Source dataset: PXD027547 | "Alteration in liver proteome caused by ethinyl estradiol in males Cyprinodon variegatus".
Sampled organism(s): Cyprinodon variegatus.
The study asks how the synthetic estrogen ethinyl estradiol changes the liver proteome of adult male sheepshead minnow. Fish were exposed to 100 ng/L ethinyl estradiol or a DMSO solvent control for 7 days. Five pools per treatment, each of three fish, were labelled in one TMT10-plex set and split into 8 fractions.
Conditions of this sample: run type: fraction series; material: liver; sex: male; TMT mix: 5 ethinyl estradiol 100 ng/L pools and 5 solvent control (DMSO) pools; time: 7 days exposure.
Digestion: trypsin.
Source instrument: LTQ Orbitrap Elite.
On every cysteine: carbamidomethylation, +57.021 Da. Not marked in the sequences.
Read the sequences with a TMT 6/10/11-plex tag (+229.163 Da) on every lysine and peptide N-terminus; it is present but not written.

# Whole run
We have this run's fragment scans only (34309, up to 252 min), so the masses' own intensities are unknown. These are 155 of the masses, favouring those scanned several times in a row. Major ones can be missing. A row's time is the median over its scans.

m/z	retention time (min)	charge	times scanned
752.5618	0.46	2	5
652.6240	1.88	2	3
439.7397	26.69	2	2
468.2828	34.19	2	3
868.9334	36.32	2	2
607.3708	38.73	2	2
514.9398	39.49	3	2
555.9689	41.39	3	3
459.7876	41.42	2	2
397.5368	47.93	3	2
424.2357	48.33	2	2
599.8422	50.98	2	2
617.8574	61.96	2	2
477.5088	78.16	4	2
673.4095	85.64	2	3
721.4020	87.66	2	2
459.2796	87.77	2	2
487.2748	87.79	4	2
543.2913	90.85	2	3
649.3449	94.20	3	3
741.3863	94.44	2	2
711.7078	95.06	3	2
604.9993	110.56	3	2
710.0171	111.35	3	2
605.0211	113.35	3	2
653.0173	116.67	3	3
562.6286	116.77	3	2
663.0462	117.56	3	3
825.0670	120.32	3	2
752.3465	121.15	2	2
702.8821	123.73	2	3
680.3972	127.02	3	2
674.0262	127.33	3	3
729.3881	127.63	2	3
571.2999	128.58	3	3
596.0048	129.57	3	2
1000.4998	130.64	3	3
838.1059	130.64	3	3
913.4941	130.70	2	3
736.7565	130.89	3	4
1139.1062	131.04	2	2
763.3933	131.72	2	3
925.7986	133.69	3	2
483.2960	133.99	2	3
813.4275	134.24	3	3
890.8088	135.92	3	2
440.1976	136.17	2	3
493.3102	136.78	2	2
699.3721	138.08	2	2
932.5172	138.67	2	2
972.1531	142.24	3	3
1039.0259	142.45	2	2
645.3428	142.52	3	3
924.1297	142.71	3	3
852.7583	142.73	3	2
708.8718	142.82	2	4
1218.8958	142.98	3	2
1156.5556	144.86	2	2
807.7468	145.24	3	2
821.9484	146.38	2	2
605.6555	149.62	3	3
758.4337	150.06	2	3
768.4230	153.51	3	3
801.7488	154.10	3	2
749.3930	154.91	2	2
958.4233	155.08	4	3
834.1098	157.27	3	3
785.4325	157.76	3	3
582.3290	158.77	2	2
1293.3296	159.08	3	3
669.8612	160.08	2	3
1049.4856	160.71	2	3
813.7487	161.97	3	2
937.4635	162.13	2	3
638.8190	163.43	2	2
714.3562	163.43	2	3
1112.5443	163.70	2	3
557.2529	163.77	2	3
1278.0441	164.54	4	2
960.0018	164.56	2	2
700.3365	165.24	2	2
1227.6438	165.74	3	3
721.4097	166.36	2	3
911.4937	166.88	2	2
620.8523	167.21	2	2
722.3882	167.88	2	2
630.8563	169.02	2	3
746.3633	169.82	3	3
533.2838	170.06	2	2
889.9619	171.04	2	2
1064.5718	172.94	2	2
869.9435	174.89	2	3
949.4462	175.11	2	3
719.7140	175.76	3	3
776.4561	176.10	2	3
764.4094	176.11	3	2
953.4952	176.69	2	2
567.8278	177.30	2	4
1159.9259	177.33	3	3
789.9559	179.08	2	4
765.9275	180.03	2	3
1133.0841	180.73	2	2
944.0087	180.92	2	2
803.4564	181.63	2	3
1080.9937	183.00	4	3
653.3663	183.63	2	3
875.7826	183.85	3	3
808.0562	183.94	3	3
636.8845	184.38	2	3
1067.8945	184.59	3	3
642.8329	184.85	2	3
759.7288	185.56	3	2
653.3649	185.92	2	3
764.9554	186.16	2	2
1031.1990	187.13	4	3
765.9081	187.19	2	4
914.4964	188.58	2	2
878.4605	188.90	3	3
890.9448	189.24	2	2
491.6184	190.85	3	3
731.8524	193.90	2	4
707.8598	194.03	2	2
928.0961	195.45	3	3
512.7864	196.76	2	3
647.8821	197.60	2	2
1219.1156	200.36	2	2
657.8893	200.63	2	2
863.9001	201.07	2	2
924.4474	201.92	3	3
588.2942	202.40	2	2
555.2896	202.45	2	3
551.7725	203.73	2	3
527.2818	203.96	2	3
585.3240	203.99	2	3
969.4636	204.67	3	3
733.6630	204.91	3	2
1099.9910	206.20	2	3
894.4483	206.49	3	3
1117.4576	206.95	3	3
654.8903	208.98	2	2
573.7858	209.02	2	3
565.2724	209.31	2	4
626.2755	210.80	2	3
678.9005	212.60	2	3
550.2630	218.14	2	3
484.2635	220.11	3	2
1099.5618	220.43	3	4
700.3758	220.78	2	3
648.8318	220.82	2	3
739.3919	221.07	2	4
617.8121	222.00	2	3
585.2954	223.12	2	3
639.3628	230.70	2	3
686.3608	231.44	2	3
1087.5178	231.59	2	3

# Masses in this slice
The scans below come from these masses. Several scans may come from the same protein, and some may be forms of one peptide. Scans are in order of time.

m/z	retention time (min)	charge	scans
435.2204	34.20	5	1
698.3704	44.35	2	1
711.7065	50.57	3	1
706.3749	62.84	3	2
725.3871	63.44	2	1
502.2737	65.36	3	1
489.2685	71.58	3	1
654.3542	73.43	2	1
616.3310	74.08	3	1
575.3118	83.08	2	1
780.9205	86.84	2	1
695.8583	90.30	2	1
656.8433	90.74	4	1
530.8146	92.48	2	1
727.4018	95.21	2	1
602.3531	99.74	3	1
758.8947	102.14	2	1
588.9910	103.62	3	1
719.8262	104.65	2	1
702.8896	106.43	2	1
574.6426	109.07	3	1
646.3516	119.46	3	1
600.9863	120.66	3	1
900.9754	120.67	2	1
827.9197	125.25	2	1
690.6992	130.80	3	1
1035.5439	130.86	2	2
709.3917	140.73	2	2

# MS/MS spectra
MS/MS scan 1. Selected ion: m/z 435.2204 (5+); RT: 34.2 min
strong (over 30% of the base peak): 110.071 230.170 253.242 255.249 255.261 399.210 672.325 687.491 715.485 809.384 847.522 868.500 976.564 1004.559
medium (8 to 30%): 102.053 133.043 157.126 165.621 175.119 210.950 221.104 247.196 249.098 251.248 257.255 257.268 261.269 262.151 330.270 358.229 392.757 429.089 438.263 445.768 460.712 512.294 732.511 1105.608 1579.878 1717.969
Suggested sequence: QKCEETEHCIHSR
Confidence: almost certain
From: Cytochrome b-c1 complex subunit 6 (A0A3Q2CB83)
Peak labels: 110.071 is immonium H; 133.043 is immonium C(cam); 175.119 is y1; 230.170 is intact tag; 262.151 is y2; 358.229 is b1; 399.210 is y3; 438.263 is b3++; 460.712 is y7-H2O++; 512.294 is y4; 672.325 is y5; 687.491 is a2; 715.485 is b2; 809.384 is y6; 847.522 is a3; 976.564 is a4; 1004.559 is b4

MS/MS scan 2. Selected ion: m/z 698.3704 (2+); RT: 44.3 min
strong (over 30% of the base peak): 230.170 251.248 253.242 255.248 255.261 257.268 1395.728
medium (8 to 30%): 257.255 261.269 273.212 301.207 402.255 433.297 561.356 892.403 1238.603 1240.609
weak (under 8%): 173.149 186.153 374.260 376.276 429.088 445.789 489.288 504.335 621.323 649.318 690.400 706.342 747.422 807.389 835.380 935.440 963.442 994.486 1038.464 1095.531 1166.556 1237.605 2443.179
Suggested sequence: ATSCGEGAGK
Confidence: almost certain
From: Anamorsin (CIAPIN1, A0A3Q2G0S1)
Peak labels: 230.170 is intact tag; 273.212 is a1; 301.207 is b1; 374.260 is a2; 376.276 is y1; 402.255 is b2; 433.297 is y2; 489.288 is b3; 504.335 is y3; 561.356 is y4; 621.323 is a4; 649.318 is b4; 690.400 is y5; 706.342 is b5; 747.422 is y6; 807.389 is a6; 835.380 is b6; 892.403 is b7; 935.440 is a8; 963.442 is b8; 994.486 is y8; 1095.531 is y9; 1395.728 is parent

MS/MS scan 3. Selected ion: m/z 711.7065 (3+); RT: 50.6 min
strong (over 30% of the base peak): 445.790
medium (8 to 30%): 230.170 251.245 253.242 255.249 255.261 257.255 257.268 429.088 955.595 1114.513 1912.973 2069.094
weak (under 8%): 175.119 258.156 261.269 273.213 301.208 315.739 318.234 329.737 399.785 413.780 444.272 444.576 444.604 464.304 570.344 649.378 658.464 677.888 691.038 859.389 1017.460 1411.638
Suggested sequence: AKPAEPSASGAQEEM[Oxidation]R
Confidence: almost certain
From: Coiled-coil-helix-coiled-coil-helix domain containing 6b (A0A3Q2CJY7)
Peak labels: 175.119 is y1; 230.170 is intact tag; 258.156 is y2-CH4SO; 273.213 is a1; 301.208 is b1; 329.737 is b2++; 413.780 is b4++; 570.344 is b7++; 649.378 is b9++; 658.464 is b2; 677.888 is b10++; 859.389 is y8-CH4SO; 955.595 is b5; 1017.460 is y10-CH4SO; 1114.513 is y11-CH4SO; 1411.638 is y14-CH4SO

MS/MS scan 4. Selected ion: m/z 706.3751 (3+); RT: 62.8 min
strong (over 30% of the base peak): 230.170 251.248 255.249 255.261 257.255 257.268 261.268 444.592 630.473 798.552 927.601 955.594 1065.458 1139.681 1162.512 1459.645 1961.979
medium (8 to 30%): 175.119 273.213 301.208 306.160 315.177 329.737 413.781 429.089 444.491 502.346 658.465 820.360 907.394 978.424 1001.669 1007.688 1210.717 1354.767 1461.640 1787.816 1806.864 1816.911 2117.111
Relative to scan 3, this peptide measures about 15.99 Da lighter. Shared peaks include scan 3's b1, b2, b2++, b4++, b5 and y1.
Suggested sequence: AKPAEPSASGAQEEMR
Confidence: almost certain
From: Coiled-coil-helix-coiled-coil-helix domain containing 6b (A0A3Q2CJY7)
Peak labels: 175.119 is y1; 230.170 is intact tag; 273.213 is a1; 301.208 is b1; 306.160 is y2; 329.737 is b2++; 413.781 is b4++; 630.473 is a2; 658.465 is b2; 820.360 is y7; 907.394 is y8; 927.601 is a5; 955.594 is b5; 978.424 is y9; 1065.458 is y10; 1139.681 is b7; 1162.512 is y11; 1210.717 is b8; 1354.767 is b10; 1459.645 is y14; 1816.911 is y15; 2117.111 is parent

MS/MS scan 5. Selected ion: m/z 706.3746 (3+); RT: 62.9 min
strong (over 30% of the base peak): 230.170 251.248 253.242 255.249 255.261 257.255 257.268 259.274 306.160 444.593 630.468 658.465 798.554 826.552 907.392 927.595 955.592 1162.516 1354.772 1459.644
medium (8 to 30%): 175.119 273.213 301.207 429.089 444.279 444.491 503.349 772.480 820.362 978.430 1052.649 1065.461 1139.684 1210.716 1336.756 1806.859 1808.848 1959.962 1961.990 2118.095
The same precursor as scan 4 and at about the same time. The peaks in common include scan 4's y1, y2, y7, y8, y9, y10, y11 and y14.
Suggested sequence: AKPAEPSASGAQEEMR
Confidence: almost certain
From: Coiled-coil-helix-coiled-coil-helix domain containing 6b (A0A3Q2CJY7)
Peak labels: 175.119 is y1; 230.170 is intact tag; 273.213 is a1; 301.207 is b1; 306.160 is y2; 630.468 is a2; 658.465 is b2; 798.554 is a4; 820.362 is y7; 826.552 is b4; 907.392 is y8; 955.592 is b5; 978.430 is y9; 1052.649 is b6; 1065.461 is y10; 1139.684 is b7; 1162.516 is y11; 1210.716 is b8; 1336.756 is b10-H2O; 1354.772 is b10; 1459.644 is y14

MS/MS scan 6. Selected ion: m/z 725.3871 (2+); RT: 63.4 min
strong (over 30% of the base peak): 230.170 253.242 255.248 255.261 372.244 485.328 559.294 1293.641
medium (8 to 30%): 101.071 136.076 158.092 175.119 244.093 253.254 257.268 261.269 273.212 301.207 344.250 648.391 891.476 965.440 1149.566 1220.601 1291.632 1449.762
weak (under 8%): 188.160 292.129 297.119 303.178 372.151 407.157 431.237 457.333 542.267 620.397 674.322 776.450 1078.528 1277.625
Suggested sequence: AALYQDQQGAR
Confidence: almost certain
From: Thymidine phosphorylase (A0A3Q2EFP3)
Peak labels: 101.071 is immonium Q; 136.076 is immonium Y; 158.092 is y1-NH3; 175.119 is y1; 230.170 is intact tag; 244.093 is internal QD; 273.212 is a1; 292.129 is internal YQ; 301.207 is b1; 303.178 is y3; 344.250 is a2; 372.151 is internal QDQ; 372.244 is b2; 407.157 is internal YQD; 431.237 is y4; 457.333 is a3; 485.328 is b3; 542.267 is y5-NH3; 559.294 is y5; 620.397 is a4; 648.391 is b4; 674.322 is y6; 776.450 is b5; 891.476 is b6; 965.440 is y8; 1078.528 is y9; 1149.566 is y10; 1449.762 is parent

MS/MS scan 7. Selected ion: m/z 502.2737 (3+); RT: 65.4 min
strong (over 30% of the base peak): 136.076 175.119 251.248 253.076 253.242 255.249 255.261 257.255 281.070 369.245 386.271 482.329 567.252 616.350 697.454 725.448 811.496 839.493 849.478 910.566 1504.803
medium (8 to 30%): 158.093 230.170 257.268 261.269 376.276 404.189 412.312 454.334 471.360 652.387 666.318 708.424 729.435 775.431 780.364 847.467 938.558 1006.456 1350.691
Suggested sequence: RLPENVYNDR
Confidence: almost certain
From: Cytochrome b-c1 complex subunit 7 (A0A3Q2DEC6)
Peak labels: 136.076 is immonium Y; 158.093 is y1-NH3; 175.119 is y1; 230.170 is intact tag; 386.271 is b1; 404.189 is y3; 471.360 is a2; 482.329 is b2-NH3; 567.252 is y4; 666.318 is y5; 697.454 is a4; 708.424 is b4-NH3; 725.448 is b4; 780.364 is y6; 811.496 is a5; 839.493 is b5; 910.566 is a6; 938.558 is b6; 1006.456 is y8; 1504.803 is parent

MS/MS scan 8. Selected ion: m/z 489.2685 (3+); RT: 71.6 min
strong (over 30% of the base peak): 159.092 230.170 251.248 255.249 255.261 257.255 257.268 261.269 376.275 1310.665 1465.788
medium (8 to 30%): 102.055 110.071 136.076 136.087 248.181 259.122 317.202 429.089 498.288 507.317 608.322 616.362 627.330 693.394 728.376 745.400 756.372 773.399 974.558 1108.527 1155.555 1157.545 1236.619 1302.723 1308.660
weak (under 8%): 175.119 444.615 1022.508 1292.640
Suggested sequence: EREEWMK
Confidence: almost certain
From: Cytochrome b-c1 complex subunit 7 (A0A3Q2DEC6)
Peak labels: 102.055 is immonium E; 159.092 is immonium W; 230.170 is intact tag; 376.275 is y1; 498.288 is b2-NH3; 507.317 is y2; 616.362 is a3; 627.330 is b3-NH3; 693.394 is y3; 745.400 is a4; 756.372 is b4-NH3; 773.399 is b4; 1465.788 is parent

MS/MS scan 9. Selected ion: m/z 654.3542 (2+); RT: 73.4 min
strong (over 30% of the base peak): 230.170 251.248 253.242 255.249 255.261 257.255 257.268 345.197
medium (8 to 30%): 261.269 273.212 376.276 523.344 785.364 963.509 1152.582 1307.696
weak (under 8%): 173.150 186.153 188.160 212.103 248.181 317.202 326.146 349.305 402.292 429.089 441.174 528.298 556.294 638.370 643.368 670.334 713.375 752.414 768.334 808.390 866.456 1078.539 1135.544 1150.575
Suggested sequence: DPNNDFK
Confidence: almost certain
From: Thioredoxin domain-containing protein 17 (A0A3Q2EDQ0)
Peak labels: 230.170 is intact tag; 317.202 is a1; 326.146 is internal PNN; 345.197 is b1; 376.276 is y1; 441.174 is internal PNND; 523.344 is y2; 528.298 is a3; 556.294 is b3; 638.370 is y3; 670.334 is b4; 752.414 is y4; 768.334 is b5-NH3; 785.364 is b5; 866.456 is y5; 963.509 is y6; 1307.696 is parent

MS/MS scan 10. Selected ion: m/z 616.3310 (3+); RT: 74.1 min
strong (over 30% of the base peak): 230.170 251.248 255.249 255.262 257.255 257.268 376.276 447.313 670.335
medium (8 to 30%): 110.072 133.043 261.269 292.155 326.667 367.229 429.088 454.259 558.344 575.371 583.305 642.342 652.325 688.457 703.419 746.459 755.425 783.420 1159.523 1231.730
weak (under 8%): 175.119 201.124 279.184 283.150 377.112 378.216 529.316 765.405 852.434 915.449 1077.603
Suggested sequence: HSESLCTDLQAK
Confidence: almost certain
From: Coiled-coil-helix-coiled-coil-helix domain containing 6b (A0A3Q2CJY7)
Peak labels: 110.072 is immonium H; 133.043 is immonium C(cam); 201.124 is internal SL; 230.170 is intact tag; 283.150 is b3-H2O++; 292.155 is b3++; 326.667 is b4-H2O++; 367.229 is b1; 376.276 is y1; 377.112 is internal CTD; 447.313 is y2; 454.259 is b2; 558.344 is y3-NH3; 575.371 is y3; 583.305 is b3; 642.342 is a4; 652.325 is b4-H2O; 670.335 is b4; 688.457 is y4; 755.425 is a5; 765.405 is b5-H2O; 783.420 is b5; 1159.523 is b8

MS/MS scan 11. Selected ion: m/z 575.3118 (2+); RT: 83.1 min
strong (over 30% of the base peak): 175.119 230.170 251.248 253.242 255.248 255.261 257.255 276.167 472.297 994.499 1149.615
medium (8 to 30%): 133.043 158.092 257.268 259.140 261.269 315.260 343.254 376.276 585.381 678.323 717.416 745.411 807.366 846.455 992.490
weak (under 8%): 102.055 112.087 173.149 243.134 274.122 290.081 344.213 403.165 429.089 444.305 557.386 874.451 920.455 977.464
Suggested sequence: LELCETR
Confidence: almost certain
From: Cytochrome b-c1 complex subunit 6 (A0A3Q2CB83)
Peak labels: 102.055 is immonium E; 112.087 is immonium R-NH3; 133.043 is immonium C(cam); 158.092 is y1-NH3; 175.119 is y1; 230.170 is intact tag; 259.140 is y2-NH3; 276.167 is y2; 315.260 is a1; 343.254 is b1; 403.165 is internal ELC; 444.305 is a2; 472.297 is b2; 557.386 is a3; 585.381 is b3; 678.323 is y5; 717.416 is a4; 745.411 is b4; 807.366 is y6; 846.455 is a5; 874.451 is b5; 1149.615 is parent

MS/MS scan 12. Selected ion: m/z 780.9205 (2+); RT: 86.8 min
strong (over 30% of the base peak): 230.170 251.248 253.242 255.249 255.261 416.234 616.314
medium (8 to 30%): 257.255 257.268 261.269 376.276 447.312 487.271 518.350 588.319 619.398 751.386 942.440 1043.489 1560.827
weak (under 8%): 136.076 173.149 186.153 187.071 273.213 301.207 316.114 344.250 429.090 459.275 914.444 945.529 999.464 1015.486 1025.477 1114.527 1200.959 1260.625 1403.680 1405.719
Suggested sequence: ADAEYYTAAK
Confidence: almost certain
From: Erlin-1 (A0A3Q2CD34)
Peak labels: 136.076 is immonium Y; 230.170 is intact tag; 273.213 is a1; 301.207 is b1; 316.114 is internal DAE; 376.276 is y1; 416.234 is b2; 447.312 is y2; 459.275 is a3; 487.271 is b3; 518.350 is y3; 588.319 is a4; 616.314 is b4; 619.398 is y4; 914.444 is a6; 942.440 is b6; 945.529 is y6; 1025.477 is b7-H2O; 1043.489 is b7; 1114.527 is b8; 1260.625 is y9; 1560.827 is parent

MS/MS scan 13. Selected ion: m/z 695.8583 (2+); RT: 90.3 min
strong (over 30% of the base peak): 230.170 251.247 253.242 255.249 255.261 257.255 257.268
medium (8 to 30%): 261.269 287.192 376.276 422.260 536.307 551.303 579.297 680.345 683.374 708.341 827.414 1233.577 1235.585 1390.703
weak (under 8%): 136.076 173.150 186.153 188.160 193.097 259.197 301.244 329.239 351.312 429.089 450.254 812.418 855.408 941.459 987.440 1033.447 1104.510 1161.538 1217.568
Suggested sequence: GYEEFCK
Confidence: almost certain
From: Thioredoxin domain-containing protein 17 (A0A3Q2EDQ0)
Peak labels: 136.076 is immonium Y; 230.170 is intact tag; 259.197 is a1; 287.192 is b1; 376.276 is y1; 422.260 is a2; 450.254 is b2; 536.307 is y2; 551.303 is a3; 579.297 is b3; 680.345 is a4; 683.374 is y3; 708.341 is b4; 812.418 is y4; 827.414 is a5; 855.408 is b5; 941.459 is y5; 1390.703 is parent

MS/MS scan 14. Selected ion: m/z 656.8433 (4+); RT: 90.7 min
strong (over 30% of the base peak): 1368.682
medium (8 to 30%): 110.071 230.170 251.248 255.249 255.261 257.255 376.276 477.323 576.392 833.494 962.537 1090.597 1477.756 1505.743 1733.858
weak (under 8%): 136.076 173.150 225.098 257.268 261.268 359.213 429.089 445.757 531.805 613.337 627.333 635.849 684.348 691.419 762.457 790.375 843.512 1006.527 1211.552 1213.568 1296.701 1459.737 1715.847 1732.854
Suggested sequence: MKDEQYDHLDEADVTK
Confidence: almost certain
From: Heat shock protein 4b (A0A3Q2DAN5)
Peak labels: 110.071 is immonium H; 136.076 is immonium Y; 230.170 is intact tag; 376.276 is y1; 477.323 is y2; 576.392 is y3; 627.333 is b6++; 691.419 is y4; 762.457 is y5; 833.494 is b3; 962.537 is b4; 1006.527 is y7; 1090.597 is b5; 1368.682 is b7; 1477.756 is a8; 1505.743 is b8; 1715.847 is b10-H2O; 1733.858 is b10

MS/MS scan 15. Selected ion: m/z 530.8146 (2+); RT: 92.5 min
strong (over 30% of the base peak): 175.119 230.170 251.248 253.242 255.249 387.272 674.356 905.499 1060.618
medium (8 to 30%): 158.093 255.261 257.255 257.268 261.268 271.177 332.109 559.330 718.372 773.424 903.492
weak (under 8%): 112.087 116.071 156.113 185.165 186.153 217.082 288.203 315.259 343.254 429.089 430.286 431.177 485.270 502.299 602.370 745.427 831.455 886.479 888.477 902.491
Suggested sequence: LSEDVLR
Confidence: highly likely
From: Coiled-coil-helix-coiled-coil-helix domain containing 6b (A0A3Q2CJY7)
Peak labels: 112.087 is immonium R-NH3; 158.093 is y1-NH3; 175.119 is y1; 230.170 is intact tag; 271.177 is y2-NH3; 288.203 is y2; 315.259 is a1; 332.109 is internal SED; 343.254 is b1; 387.272 is y3; 430.286 is b2; 431.177 is internal SEDV; 485.270 is y4-NH3; 502.299 is y4; 559.330 is b3; 674.356 is b4; 718.372 is y6; 745.427 is a5; 773.424 is b5; 1060.618 is parent

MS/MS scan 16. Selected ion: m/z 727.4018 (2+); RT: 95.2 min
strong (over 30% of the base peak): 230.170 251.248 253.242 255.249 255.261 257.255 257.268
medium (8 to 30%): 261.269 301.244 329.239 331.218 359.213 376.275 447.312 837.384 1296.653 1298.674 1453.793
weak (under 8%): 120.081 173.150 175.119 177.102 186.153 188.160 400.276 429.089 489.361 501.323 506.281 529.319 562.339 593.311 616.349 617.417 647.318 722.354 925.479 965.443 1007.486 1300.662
Suggested sequence: EFSEDQLK
Confidence: highly likely
From: Transgelin (A0A3Q2E978)
Peak labels: 120.081 is immonium F; 230.170 is intact tag; 331.218 is a1; 359.213 is b1; 376.275 is y1; 489.361 is y2; 506.281 is b2; 593.311 is b3; 617.417 is y3; 722.354 is b4; 837.384 is b5; 965.443 is b6; 1453.793 is parent

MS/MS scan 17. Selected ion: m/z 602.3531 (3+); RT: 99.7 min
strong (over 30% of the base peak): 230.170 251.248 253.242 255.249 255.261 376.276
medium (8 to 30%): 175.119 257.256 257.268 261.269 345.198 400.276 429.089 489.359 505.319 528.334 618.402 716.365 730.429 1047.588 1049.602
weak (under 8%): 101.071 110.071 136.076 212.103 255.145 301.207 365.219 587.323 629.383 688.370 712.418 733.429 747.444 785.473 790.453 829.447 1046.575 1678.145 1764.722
Suggested sequence: AVQTTLQTDEIK
Confidence: almost certain
From: Erlin-1 (A0A3Q2CD34)
Peak labels: 101.071 is immonium Q; 230.170 is intact tag; 301.207 is b1; 376.276 is y1; 400.276 is b2; 489.359 is y2; 528.334 is b3; 618.402 is y3; 629.383 is b4; 712.418 is b5-H2O; 730.429 is b5; 733.429 is y4

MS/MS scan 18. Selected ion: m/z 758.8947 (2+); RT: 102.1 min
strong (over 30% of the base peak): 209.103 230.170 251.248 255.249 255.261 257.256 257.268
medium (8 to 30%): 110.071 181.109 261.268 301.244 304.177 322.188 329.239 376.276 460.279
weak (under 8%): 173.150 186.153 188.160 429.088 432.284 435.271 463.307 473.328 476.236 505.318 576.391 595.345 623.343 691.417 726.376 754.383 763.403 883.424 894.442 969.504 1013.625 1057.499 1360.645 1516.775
Suggested sequence: VMYMEEEK
Confidence: almost certain
From: Heat shock protein 4b (A0A3Q2DAN5)
Peak labels: 230.170 is intact tag; 301.244 is a1; 329.239 is b1; 376.276 is y1; 432.284 is a2; 460.279 is b2; 505.318 is y2; 595.345 is a3; 623.343 is b3; 754.383 is b4; 763.403 is y4; 883.424 is b5; 894.442 is y5; 1057.499 is y6; 1516.775 is parent

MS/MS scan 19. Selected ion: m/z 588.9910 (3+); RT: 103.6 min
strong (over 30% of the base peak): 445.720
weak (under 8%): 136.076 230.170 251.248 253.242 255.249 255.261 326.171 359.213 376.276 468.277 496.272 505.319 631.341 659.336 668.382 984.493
Suggested sequence: EHYPLDLYEK
Confidence: almost certain
From: 2-oxoisovalerate dehydrogenase subunit alpha (A0A3Q2FDY7)
Peak labels: 136.076 is immonium Y; 230.170 is intact tag; 359.213 is b1; 376.276 is y1; 468.277 is a2; 496.272 is b2; 505.319 is y2; 631.341 is a3; 659.336 is b3; 668.382 is y3; 984.493 is b6

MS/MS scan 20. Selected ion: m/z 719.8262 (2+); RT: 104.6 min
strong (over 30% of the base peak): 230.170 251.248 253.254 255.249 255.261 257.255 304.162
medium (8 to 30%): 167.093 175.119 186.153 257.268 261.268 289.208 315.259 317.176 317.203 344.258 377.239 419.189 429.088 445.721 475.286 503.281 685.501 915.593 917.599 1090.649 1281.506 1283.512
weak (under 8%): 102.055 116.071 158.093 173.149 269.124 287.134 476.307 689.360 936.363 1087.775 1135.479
Suggested sequence: SWWSEDDER
Confidence: almost certain
From: 2-oxoisovalerate dehydrogenase subunit alpha (A0A3Q2FDY7)
Peak labels: 102.055 is immonium E; 158.093 is y1-NH3; 175.119 is y1; 230.170 is intact tag; 287.134 is y2-NH3; 289.208 is a1; 304.162 is y2; 317.203 is b1; 419.189 is y3; 475.286 is a2; 503.281 is b2; 689.360 is b3; 936.363 is y7; 1135.479 is b7

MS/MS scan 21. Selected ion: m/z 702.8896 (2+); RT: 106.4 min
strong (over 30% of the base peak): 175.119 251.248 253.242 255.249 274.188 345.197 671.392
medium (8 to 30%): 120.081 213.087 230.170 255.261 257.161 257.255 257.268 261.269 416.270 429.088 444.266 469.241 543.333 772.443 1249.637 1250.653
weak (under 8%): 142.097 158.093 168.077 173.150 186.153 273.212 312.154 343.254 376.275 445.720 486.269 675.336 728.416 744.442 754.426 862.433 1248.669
Suggested sequence: DVVQTFPDVR
Confidence: almost certain
From: RNA helicase (A0A3Q2DYL2)
Peak labels: 120.081 is immonium F; 158.093 is y1-NH3; 175.119 is y1; 213.087 is internal PD; 230.170 is intact tag; 257.161 is y2-NH3; 274.188 is y2; 312.154 is internal PDV; 345.197 is b1; 416.270 is a2; 444.266 is b2; 469.241 is y4-NH3; 486.269 is y4; 543.333 is b3; 671.392 is b4; 744.442 is a5; 754.426 is b5-H2O; 772.443 is b5

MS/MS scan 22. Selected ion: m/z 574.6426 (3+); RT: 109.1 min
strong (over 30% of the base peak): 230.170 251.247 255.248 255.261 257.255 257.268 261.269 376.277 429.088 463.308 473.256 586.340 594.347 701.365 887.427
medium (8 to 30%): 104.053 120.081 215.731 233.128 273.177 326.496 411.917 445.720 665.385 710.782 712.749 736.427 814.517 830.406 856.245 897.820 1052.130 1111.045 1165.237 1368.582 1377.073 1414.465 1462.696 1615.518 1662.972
Suggested sequence: DQLDEGVAAMSK
Confidence: almost certain
From: Collagen alpha-2(VI) chain (A0A3Q2EA41)
Peak labels: 104.053 is immonium M; 230.170 is intact tag; 376.277 is y1; 463.308 is y2; 473.256 is b2; 586.340 is b3; 594.347 is y3; 665.385 is y4; 701.365 is b4; 736.427 is y5; 830.406 is b5; 887.427 is b6

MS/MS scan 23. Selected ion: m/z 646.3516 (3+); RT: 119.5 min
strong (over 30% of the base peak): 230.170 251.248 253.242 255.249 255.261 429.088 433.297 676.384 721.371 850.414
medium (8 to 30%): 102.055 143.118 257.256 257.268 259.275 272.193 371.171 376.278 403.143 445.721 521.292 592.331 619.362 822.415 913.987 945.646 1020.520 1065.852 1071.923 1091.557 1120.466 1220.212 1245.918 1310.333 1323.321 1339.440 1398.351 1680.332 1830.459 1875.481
Suggested sequence: QYAEELGAAVGADGK
Confidence: almost certain
From: Anamorsin (CIAPIN1, A0A3Q2G0S1)
Peak labels: 102.055 is immonium E; 230.170 is intact tag; 376.278 is y1; 433.297 is y2; 521.292 is b2; 592.331 is b3; 619.362 is y4; 676.384 is y5; 721.371 is b4; 822.415 is a5; 850.414 is b5; 1020.520 is b7; 1091.557 is b8

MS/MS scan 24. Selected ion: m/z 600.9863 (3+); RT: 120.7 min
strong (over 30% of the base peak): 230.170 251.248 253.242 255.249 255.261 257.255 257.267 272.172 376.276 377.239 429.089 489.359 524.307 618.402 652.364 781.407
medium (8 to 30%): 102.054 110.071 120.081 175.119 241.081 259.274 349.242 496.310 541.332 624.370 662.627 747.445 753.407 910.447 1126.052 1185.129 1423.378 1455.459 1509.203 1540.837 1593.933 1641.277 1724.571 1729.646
Suggested sequence: FFQEEGSEELK
Confidence: almost certain
From: 26S proteasome non-ATPase regulatory subunit 12 (A0A3Q2GEL9)
Peak labels: 102.054 is immonium E; 120.081 is immonium F; 230.170 is intact tag; 349.242 is a1; 376.276 is y1; 377.239 is b1; 489.359 is y2; 496.310 is a2; 524.307 is b2; 618.402 is y3; 624.370 is a3; 652.364 is b3; 747.445 is y4; 781.407 is b4; 910.447 is b5

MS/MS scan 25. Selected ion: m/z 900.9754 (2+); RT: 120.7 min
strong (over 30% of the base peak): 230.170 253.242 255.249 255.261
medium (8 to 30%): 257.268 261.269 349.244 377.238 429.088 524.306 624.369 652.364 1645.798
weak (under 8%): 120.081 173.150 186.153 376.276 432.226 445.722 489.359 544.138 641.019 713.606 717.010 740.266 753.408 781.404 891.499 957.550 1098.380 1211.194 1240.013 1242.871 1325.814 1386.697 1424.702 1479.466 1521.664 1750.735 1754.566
Same neutral mass as scan 24, at another charge and at about the same time. Recurring here: scan 24's b1, b2, b3, b4, y1 and y2.
Suggested sequence: FFQEEGSEELK
Confidence: almost certain
From: 26S proteasome non-ATPase regulatory subunit 12 (A0A3Q2GEL9)
Peak labels: 120.081 is immonium F; 230.170 is intact tag; 349.244 is a1; 376.276 is y1; 377.238 is b1; 489.359 is y2; 524.306 is b2; 624.369 is a3; 652.364 is b3; 753.408 is a4; 781.404 is b4; 891.499 is y6; 1424.702 is y10

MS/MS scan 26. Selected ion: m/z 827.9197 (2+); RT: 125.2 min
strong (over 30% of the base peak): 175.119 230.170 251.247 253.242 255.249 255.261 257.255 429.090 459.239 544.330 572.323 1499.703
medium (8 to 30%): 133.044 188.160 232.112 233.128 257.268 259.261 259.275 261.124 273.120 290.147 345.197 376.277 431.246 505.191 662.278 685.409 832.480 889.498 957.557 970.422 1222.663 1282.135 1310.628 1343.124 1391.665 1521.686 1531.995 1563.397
Suggested sequence: DNILFGSPYEDR
Confidence: almost certain
From: ATP binding cassette subfamily C member 2 (A0A3Q2CAE9)
Peak labels: 175.119 is y1; 230.170 is intact tag; 273.120 is y2-NH3; 290.147 is y2; 345.197 is b1; 431.246 is a2; 459.239 is b2; 505.191 is internal PYED; 544.330 is a3; 572.323 is b3; 662.278 is y5-NH3; 685.409 is b4; 832.480 is b5; 889.498 is b6; 970.422 is y8; 1310.628 is y11

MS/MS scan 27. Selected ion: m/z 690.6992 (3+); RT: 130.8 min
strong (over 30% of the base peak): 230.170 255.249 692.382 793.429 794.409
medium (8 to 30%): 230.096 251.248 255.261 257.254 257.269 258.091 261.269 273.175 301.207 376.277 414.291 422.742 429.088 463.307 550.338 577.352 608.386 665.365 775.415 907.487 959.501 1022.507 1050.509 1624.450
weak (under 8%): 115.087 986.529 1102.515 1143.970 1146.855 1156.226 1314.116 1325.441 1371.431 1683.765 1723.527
Suggested sequence: AIYDTPCILEDSSK
Confidence: almost certain
From: 26S proteasome non-ATPase regulatory subunit 12 (A0A3Q2GEL9)
Peak labels: 230.096 is internal PC-CO; 230.170 is intact tag; 258.091 is internal PC; 301.207 is b1; 376.277 is y1; 414.291 is b2; 463.307 is y2; 550.338 is y3; 577.352 is b3; 665.365 is y4; 692.382 is b4; 775.415 is b5-H2O; 793.429 is b5; 794.409 is y5; 907.487 is y6; 1050.509 is b7

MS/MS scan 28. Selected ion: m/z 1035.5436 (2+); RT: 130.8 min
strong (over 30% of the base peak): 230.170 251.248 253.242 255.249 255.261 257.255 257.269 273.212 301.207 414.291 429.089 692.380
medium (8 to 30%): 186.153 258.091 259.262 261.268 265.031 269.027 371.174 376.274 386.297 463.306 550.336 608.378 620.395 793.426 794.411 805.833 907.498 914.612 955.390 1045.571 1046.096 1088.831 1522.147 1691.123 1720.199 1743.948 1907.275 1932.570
The same neutral mass as scan 27, in a different charge state and at about the same time. Shared peaks include that scan's b2, b4, b5, y1, y2, y3, y5 and y6.
Suggested sequence: AIYDTPCILEDSSK
Confidence: almost certain
From: 26S proteasome non-ATPase regulatory subunit 12 (A0A3Q2GEL9)
Peak labels: 230.170 is intact tag; 273.212 is a1; 301.207 is b1; 371.174 is internal PCI; 376.274 is y1; 386.297 is a2; 414.291 is b2; 463.306 is y2; 550.336 is y3; 692.380 is b4; 793.426 is b5; 794.411 is y5; 907.498 is y6

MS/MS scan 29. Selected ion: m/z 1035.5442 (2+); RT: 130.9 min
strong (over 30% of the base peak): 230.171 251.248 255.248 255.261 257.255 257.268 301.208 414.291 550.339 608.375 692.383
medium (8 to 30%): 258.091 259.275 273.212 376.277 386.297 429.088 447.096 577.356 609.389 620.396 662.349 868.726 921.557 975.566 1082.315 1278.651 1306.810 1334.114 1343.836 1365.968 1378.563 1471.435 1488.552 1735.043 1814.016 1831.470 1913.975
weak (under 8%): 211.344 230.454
The same precursor as scan 28 and at about the same time. Recurring here: scan 28's b1, b2, b4, y1 and y3.
Suggested sequence: AIYDTPCILEDSSK
Confidence: highly likely
From: 26S proteasome non-ATPase regulatory subunit 12 (A0A3Q2GEL9)
Peak labels: 230.171 is intact tag; 273.212 is a1; 301.208 is b1; 376.277 is y1; 386.297 is a2; 414.291 is b2; 550.339 is y3; 577.356 is b3; 692.383 is b4

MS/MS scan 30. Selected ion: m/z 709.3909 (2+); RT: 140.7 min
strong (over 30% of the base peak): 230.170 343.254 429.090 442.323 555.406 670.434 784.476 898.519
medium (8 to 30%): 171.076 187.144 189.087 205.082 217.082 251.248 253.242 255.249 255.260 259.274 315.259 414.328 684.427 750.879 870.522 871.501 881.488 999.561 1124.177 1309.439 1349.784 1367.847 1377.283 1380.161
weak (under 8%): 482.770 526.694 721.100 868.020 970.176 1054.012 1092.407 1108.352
Suggested sequence: IVLDNNTLTDA
Confidence: almost certain
From: Anamorsin (CIAPIN1, A0A3Q2G0S1)
Peak labels: 189.087 is internal TD-CO; 205.082 is y2; 217.082 is internal TD; 230.170 is intact tag; 315.259 is a1; 343.254 is b1; 414.328 is a2; 442.323 is b2; 555.406 is b3; 670.434 is b4; 784.476 is b5; 870.522 is a6; 881.488 is b6-NH3; 898.519 is b6; 999.561 is b7

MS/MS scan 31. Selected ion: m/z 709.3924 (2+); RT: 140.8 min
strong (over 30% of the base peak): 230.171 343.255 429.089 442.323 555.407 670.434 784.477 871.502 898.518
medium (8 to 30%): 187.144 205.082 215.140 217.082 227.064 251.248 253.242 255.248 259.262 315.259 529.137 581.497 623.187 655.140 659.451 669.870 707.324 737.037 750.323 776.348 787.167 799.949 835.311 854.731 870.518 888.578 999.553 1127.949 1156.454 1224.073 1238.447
Same precursor as scan 30 and at about the same time. The peaks in common include scan 30's b1, b2, b3, b4, b5, b6 and y2.
Suggested sequence: IVLDNNTLTDA
Confidence: almost certain
From: Anamorsin (CIAPIN1, A0A3Q2G0S1)
Peak labels: 187.144 is internal TL-CO; 205.082 is y2; 215.140 is internal TL; 217.082 is internal TD; 230.171 is intact tag; 315.259 is a1; 343.255 is b1; 442.323 is b2; 555.407 is b3; 670.434 is b4; 784.477 is b5; 898.518 is b6

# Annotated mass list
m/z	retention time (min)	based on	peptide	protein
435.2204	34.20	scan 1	QKCEETEHCIHSR	Cytochrome b-c1 complex subunit 6 (A0A3Q2CB83)
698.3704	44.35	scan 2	ATSCGEGAGK	CIAPIN1
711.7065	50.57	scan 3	AKPAEPSASGAQEEM[Oxidation]R	Coiled-coil-helix-coiled-coil-helix domain containing 6b (A0A3Q2CJY7)
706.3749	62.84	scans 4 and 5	AKPAEPSASGAQEEMR	Coiled-coil-helix-coiled-coil-helix domain containing 6b (A0A3Q2CJY7)
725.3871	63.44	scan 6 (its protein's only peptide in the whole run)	AALYQDQQGAR	Thymidine phosphorylase (A0A3Q2EFP3) (rests on one peptide)
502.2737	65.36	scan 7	RLPENVYNDR	Cytochrome b-c1 complex subunit 7 (A0A3Q2DEC6)
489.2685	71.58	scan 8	EREEWMK	Cytochrome b-c1 complex subunit 7 (A0A3Q2DEC6)
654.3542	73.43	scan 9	DPNNDFK	Thioredoxin domain-containing protein 17 (A0A3Q2EDQ0)
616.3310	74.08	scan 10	HSESLCTDLQAK	Coiled-coil-helix-coiled-coil-helix domain containing 6b (A0A3Q2CJY7)
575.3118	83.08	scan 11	LELCETR	Cytochrome b-c1 complex subunit 6 (A0A3Q2CB83)
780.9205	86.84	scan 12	ADAEYYTAAK	Erlin-1 (A0A3Q2CD34)
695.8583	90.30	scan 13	GYEEFCK	Thioredoxin domain-containing protein 17 (A0A3Q2EDQ0)
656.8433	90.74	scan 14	MKDEQYDHLDEADVTK	Heat shock protein 4b (A0A3Q2DAN5)
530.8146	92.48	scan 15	LSEDVLR	Coiled-coil-helix-coiled-coil-helix domain containing 6b (A0A3Q2CJY7)
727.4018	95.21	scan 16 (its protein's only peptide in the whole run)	EFSEDQLK	Transgelin (A0A3Q2E978) (rests on one peptide)
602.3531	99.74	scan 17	AVQTTLQTDEIK	Erlin-1 (A0A3Q2CD34)
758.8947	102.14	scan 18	VMYMEEEK	Heat shock protein 4b (A0A3Q2DAN5)
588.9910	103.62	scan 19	EHYPLDLYEK	2-oxoisovalerate dehydrogenase subunit alpha (A0A3Q2FDY7)
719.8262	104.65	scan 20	SWWSEDDER	2-oxoisovalerate dehydrogenase subunit alpha (A0A3Q2FDY7)
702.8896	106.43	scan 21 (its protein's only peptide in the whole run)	DVVQTFPDVR	RNA helicase (A0A3Q2DYL2) (rests on one peptide)
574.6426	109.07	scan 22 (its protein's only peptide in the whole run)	DQLDEGVAAMSK	Collagen alpha-2(VI) chain (A0A3Q2EA41) (rests on one peptide)
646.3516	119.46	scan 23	QYAEELGAAVGADGK	CIAPIN1
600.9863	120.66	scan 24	FFQEEGSEELK	26S proteasome non-ATPase regulatory subunit 12 (A0A3Q2GEL9)
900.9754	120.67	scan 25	FFQEEGSEELK	26S proteasome non-ATPase regulatory subunit 12 (A0A3Q2GEL9)
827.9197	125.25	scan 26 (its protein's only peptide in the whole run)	DNILFGSPYEDR	ATP binding cassette subfamily C member 2 (A0A3Q2CAE9) (rests on one peptide)
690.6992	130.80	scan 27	AIYDTPCILEDSSK	26S proteasome non-ATPase regulatory subunit 12 (A0A3Q2GEL9)
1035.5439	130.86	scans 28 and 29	AIYDTPCILEDSSK	26S proteasome non-ATPase regulatory subunit 12 (A0A3Q2GEL9)
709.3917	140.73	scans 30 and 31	IVLDNNTLTDA	CIAPIN1

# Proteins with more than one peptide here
- Scans 1 and 11: 2 peptides of Cytochrome b-c1 complex subunit 6 (A0A3Q2CB83). These scans cover residues 35-47 and 50-56 of its 91 residues.
- Scans 2, 23, 30 and 31: 3 peptides of Anamorsin (CIAPIN1, A0A3Q2G0S1). These scans cover residues 27-41, 231-240 and 301-311 of its 311 residues.
- Scans 3, 4, 5, 10 and 15: 3 peptides of Coiled-coil-helix-coiled-coil-helix domain containing 6b (A0A3Q2CJY7). These scans cover residues 29-35, 62-77 and 186-197 of its 235 residues.
- Scans 7 and 8: 2 peptides of Cytochrome b-c1 complex subunit 7 (A0A3Q2DEC6). These scans cover residues 49-58 and 103-109 of its 110 residues.
- Scans 9 and 13: 2 peptides of Thioredoxin domain-containing protein 17 (A0A3Q2EDQ0). These scans cover residues 11-17 and 79-85 of its 123 residues.
- Scans 12 and 17: 2 peptides of Erlin-1 (A0A3Q2CD34). These scans cover residues 63-74 and 260-269 of its 338 residues.
- Scans 14 and 18: 2 peptides of Heat shock protein 4b (A0A3Q2DAN5). These scans cover residues 103-110 and 722-737 of its 845 residues.
- Scans 19 and 20: 2 peptides of 2-oxoisovalerate dehydrogenase subunit alpha (A0A3Q2FDY7). These scans cover residues 334-342 and 398-407 of its 407 residues.
- Scans 24, 25, 27, 28 and 29: 2 peptides of 26S proteasome non-ATPase regulatory subunit 12 (A0A3Q2GEL9). These scans cover residues 213-223 and 249-262 of its 456 residues.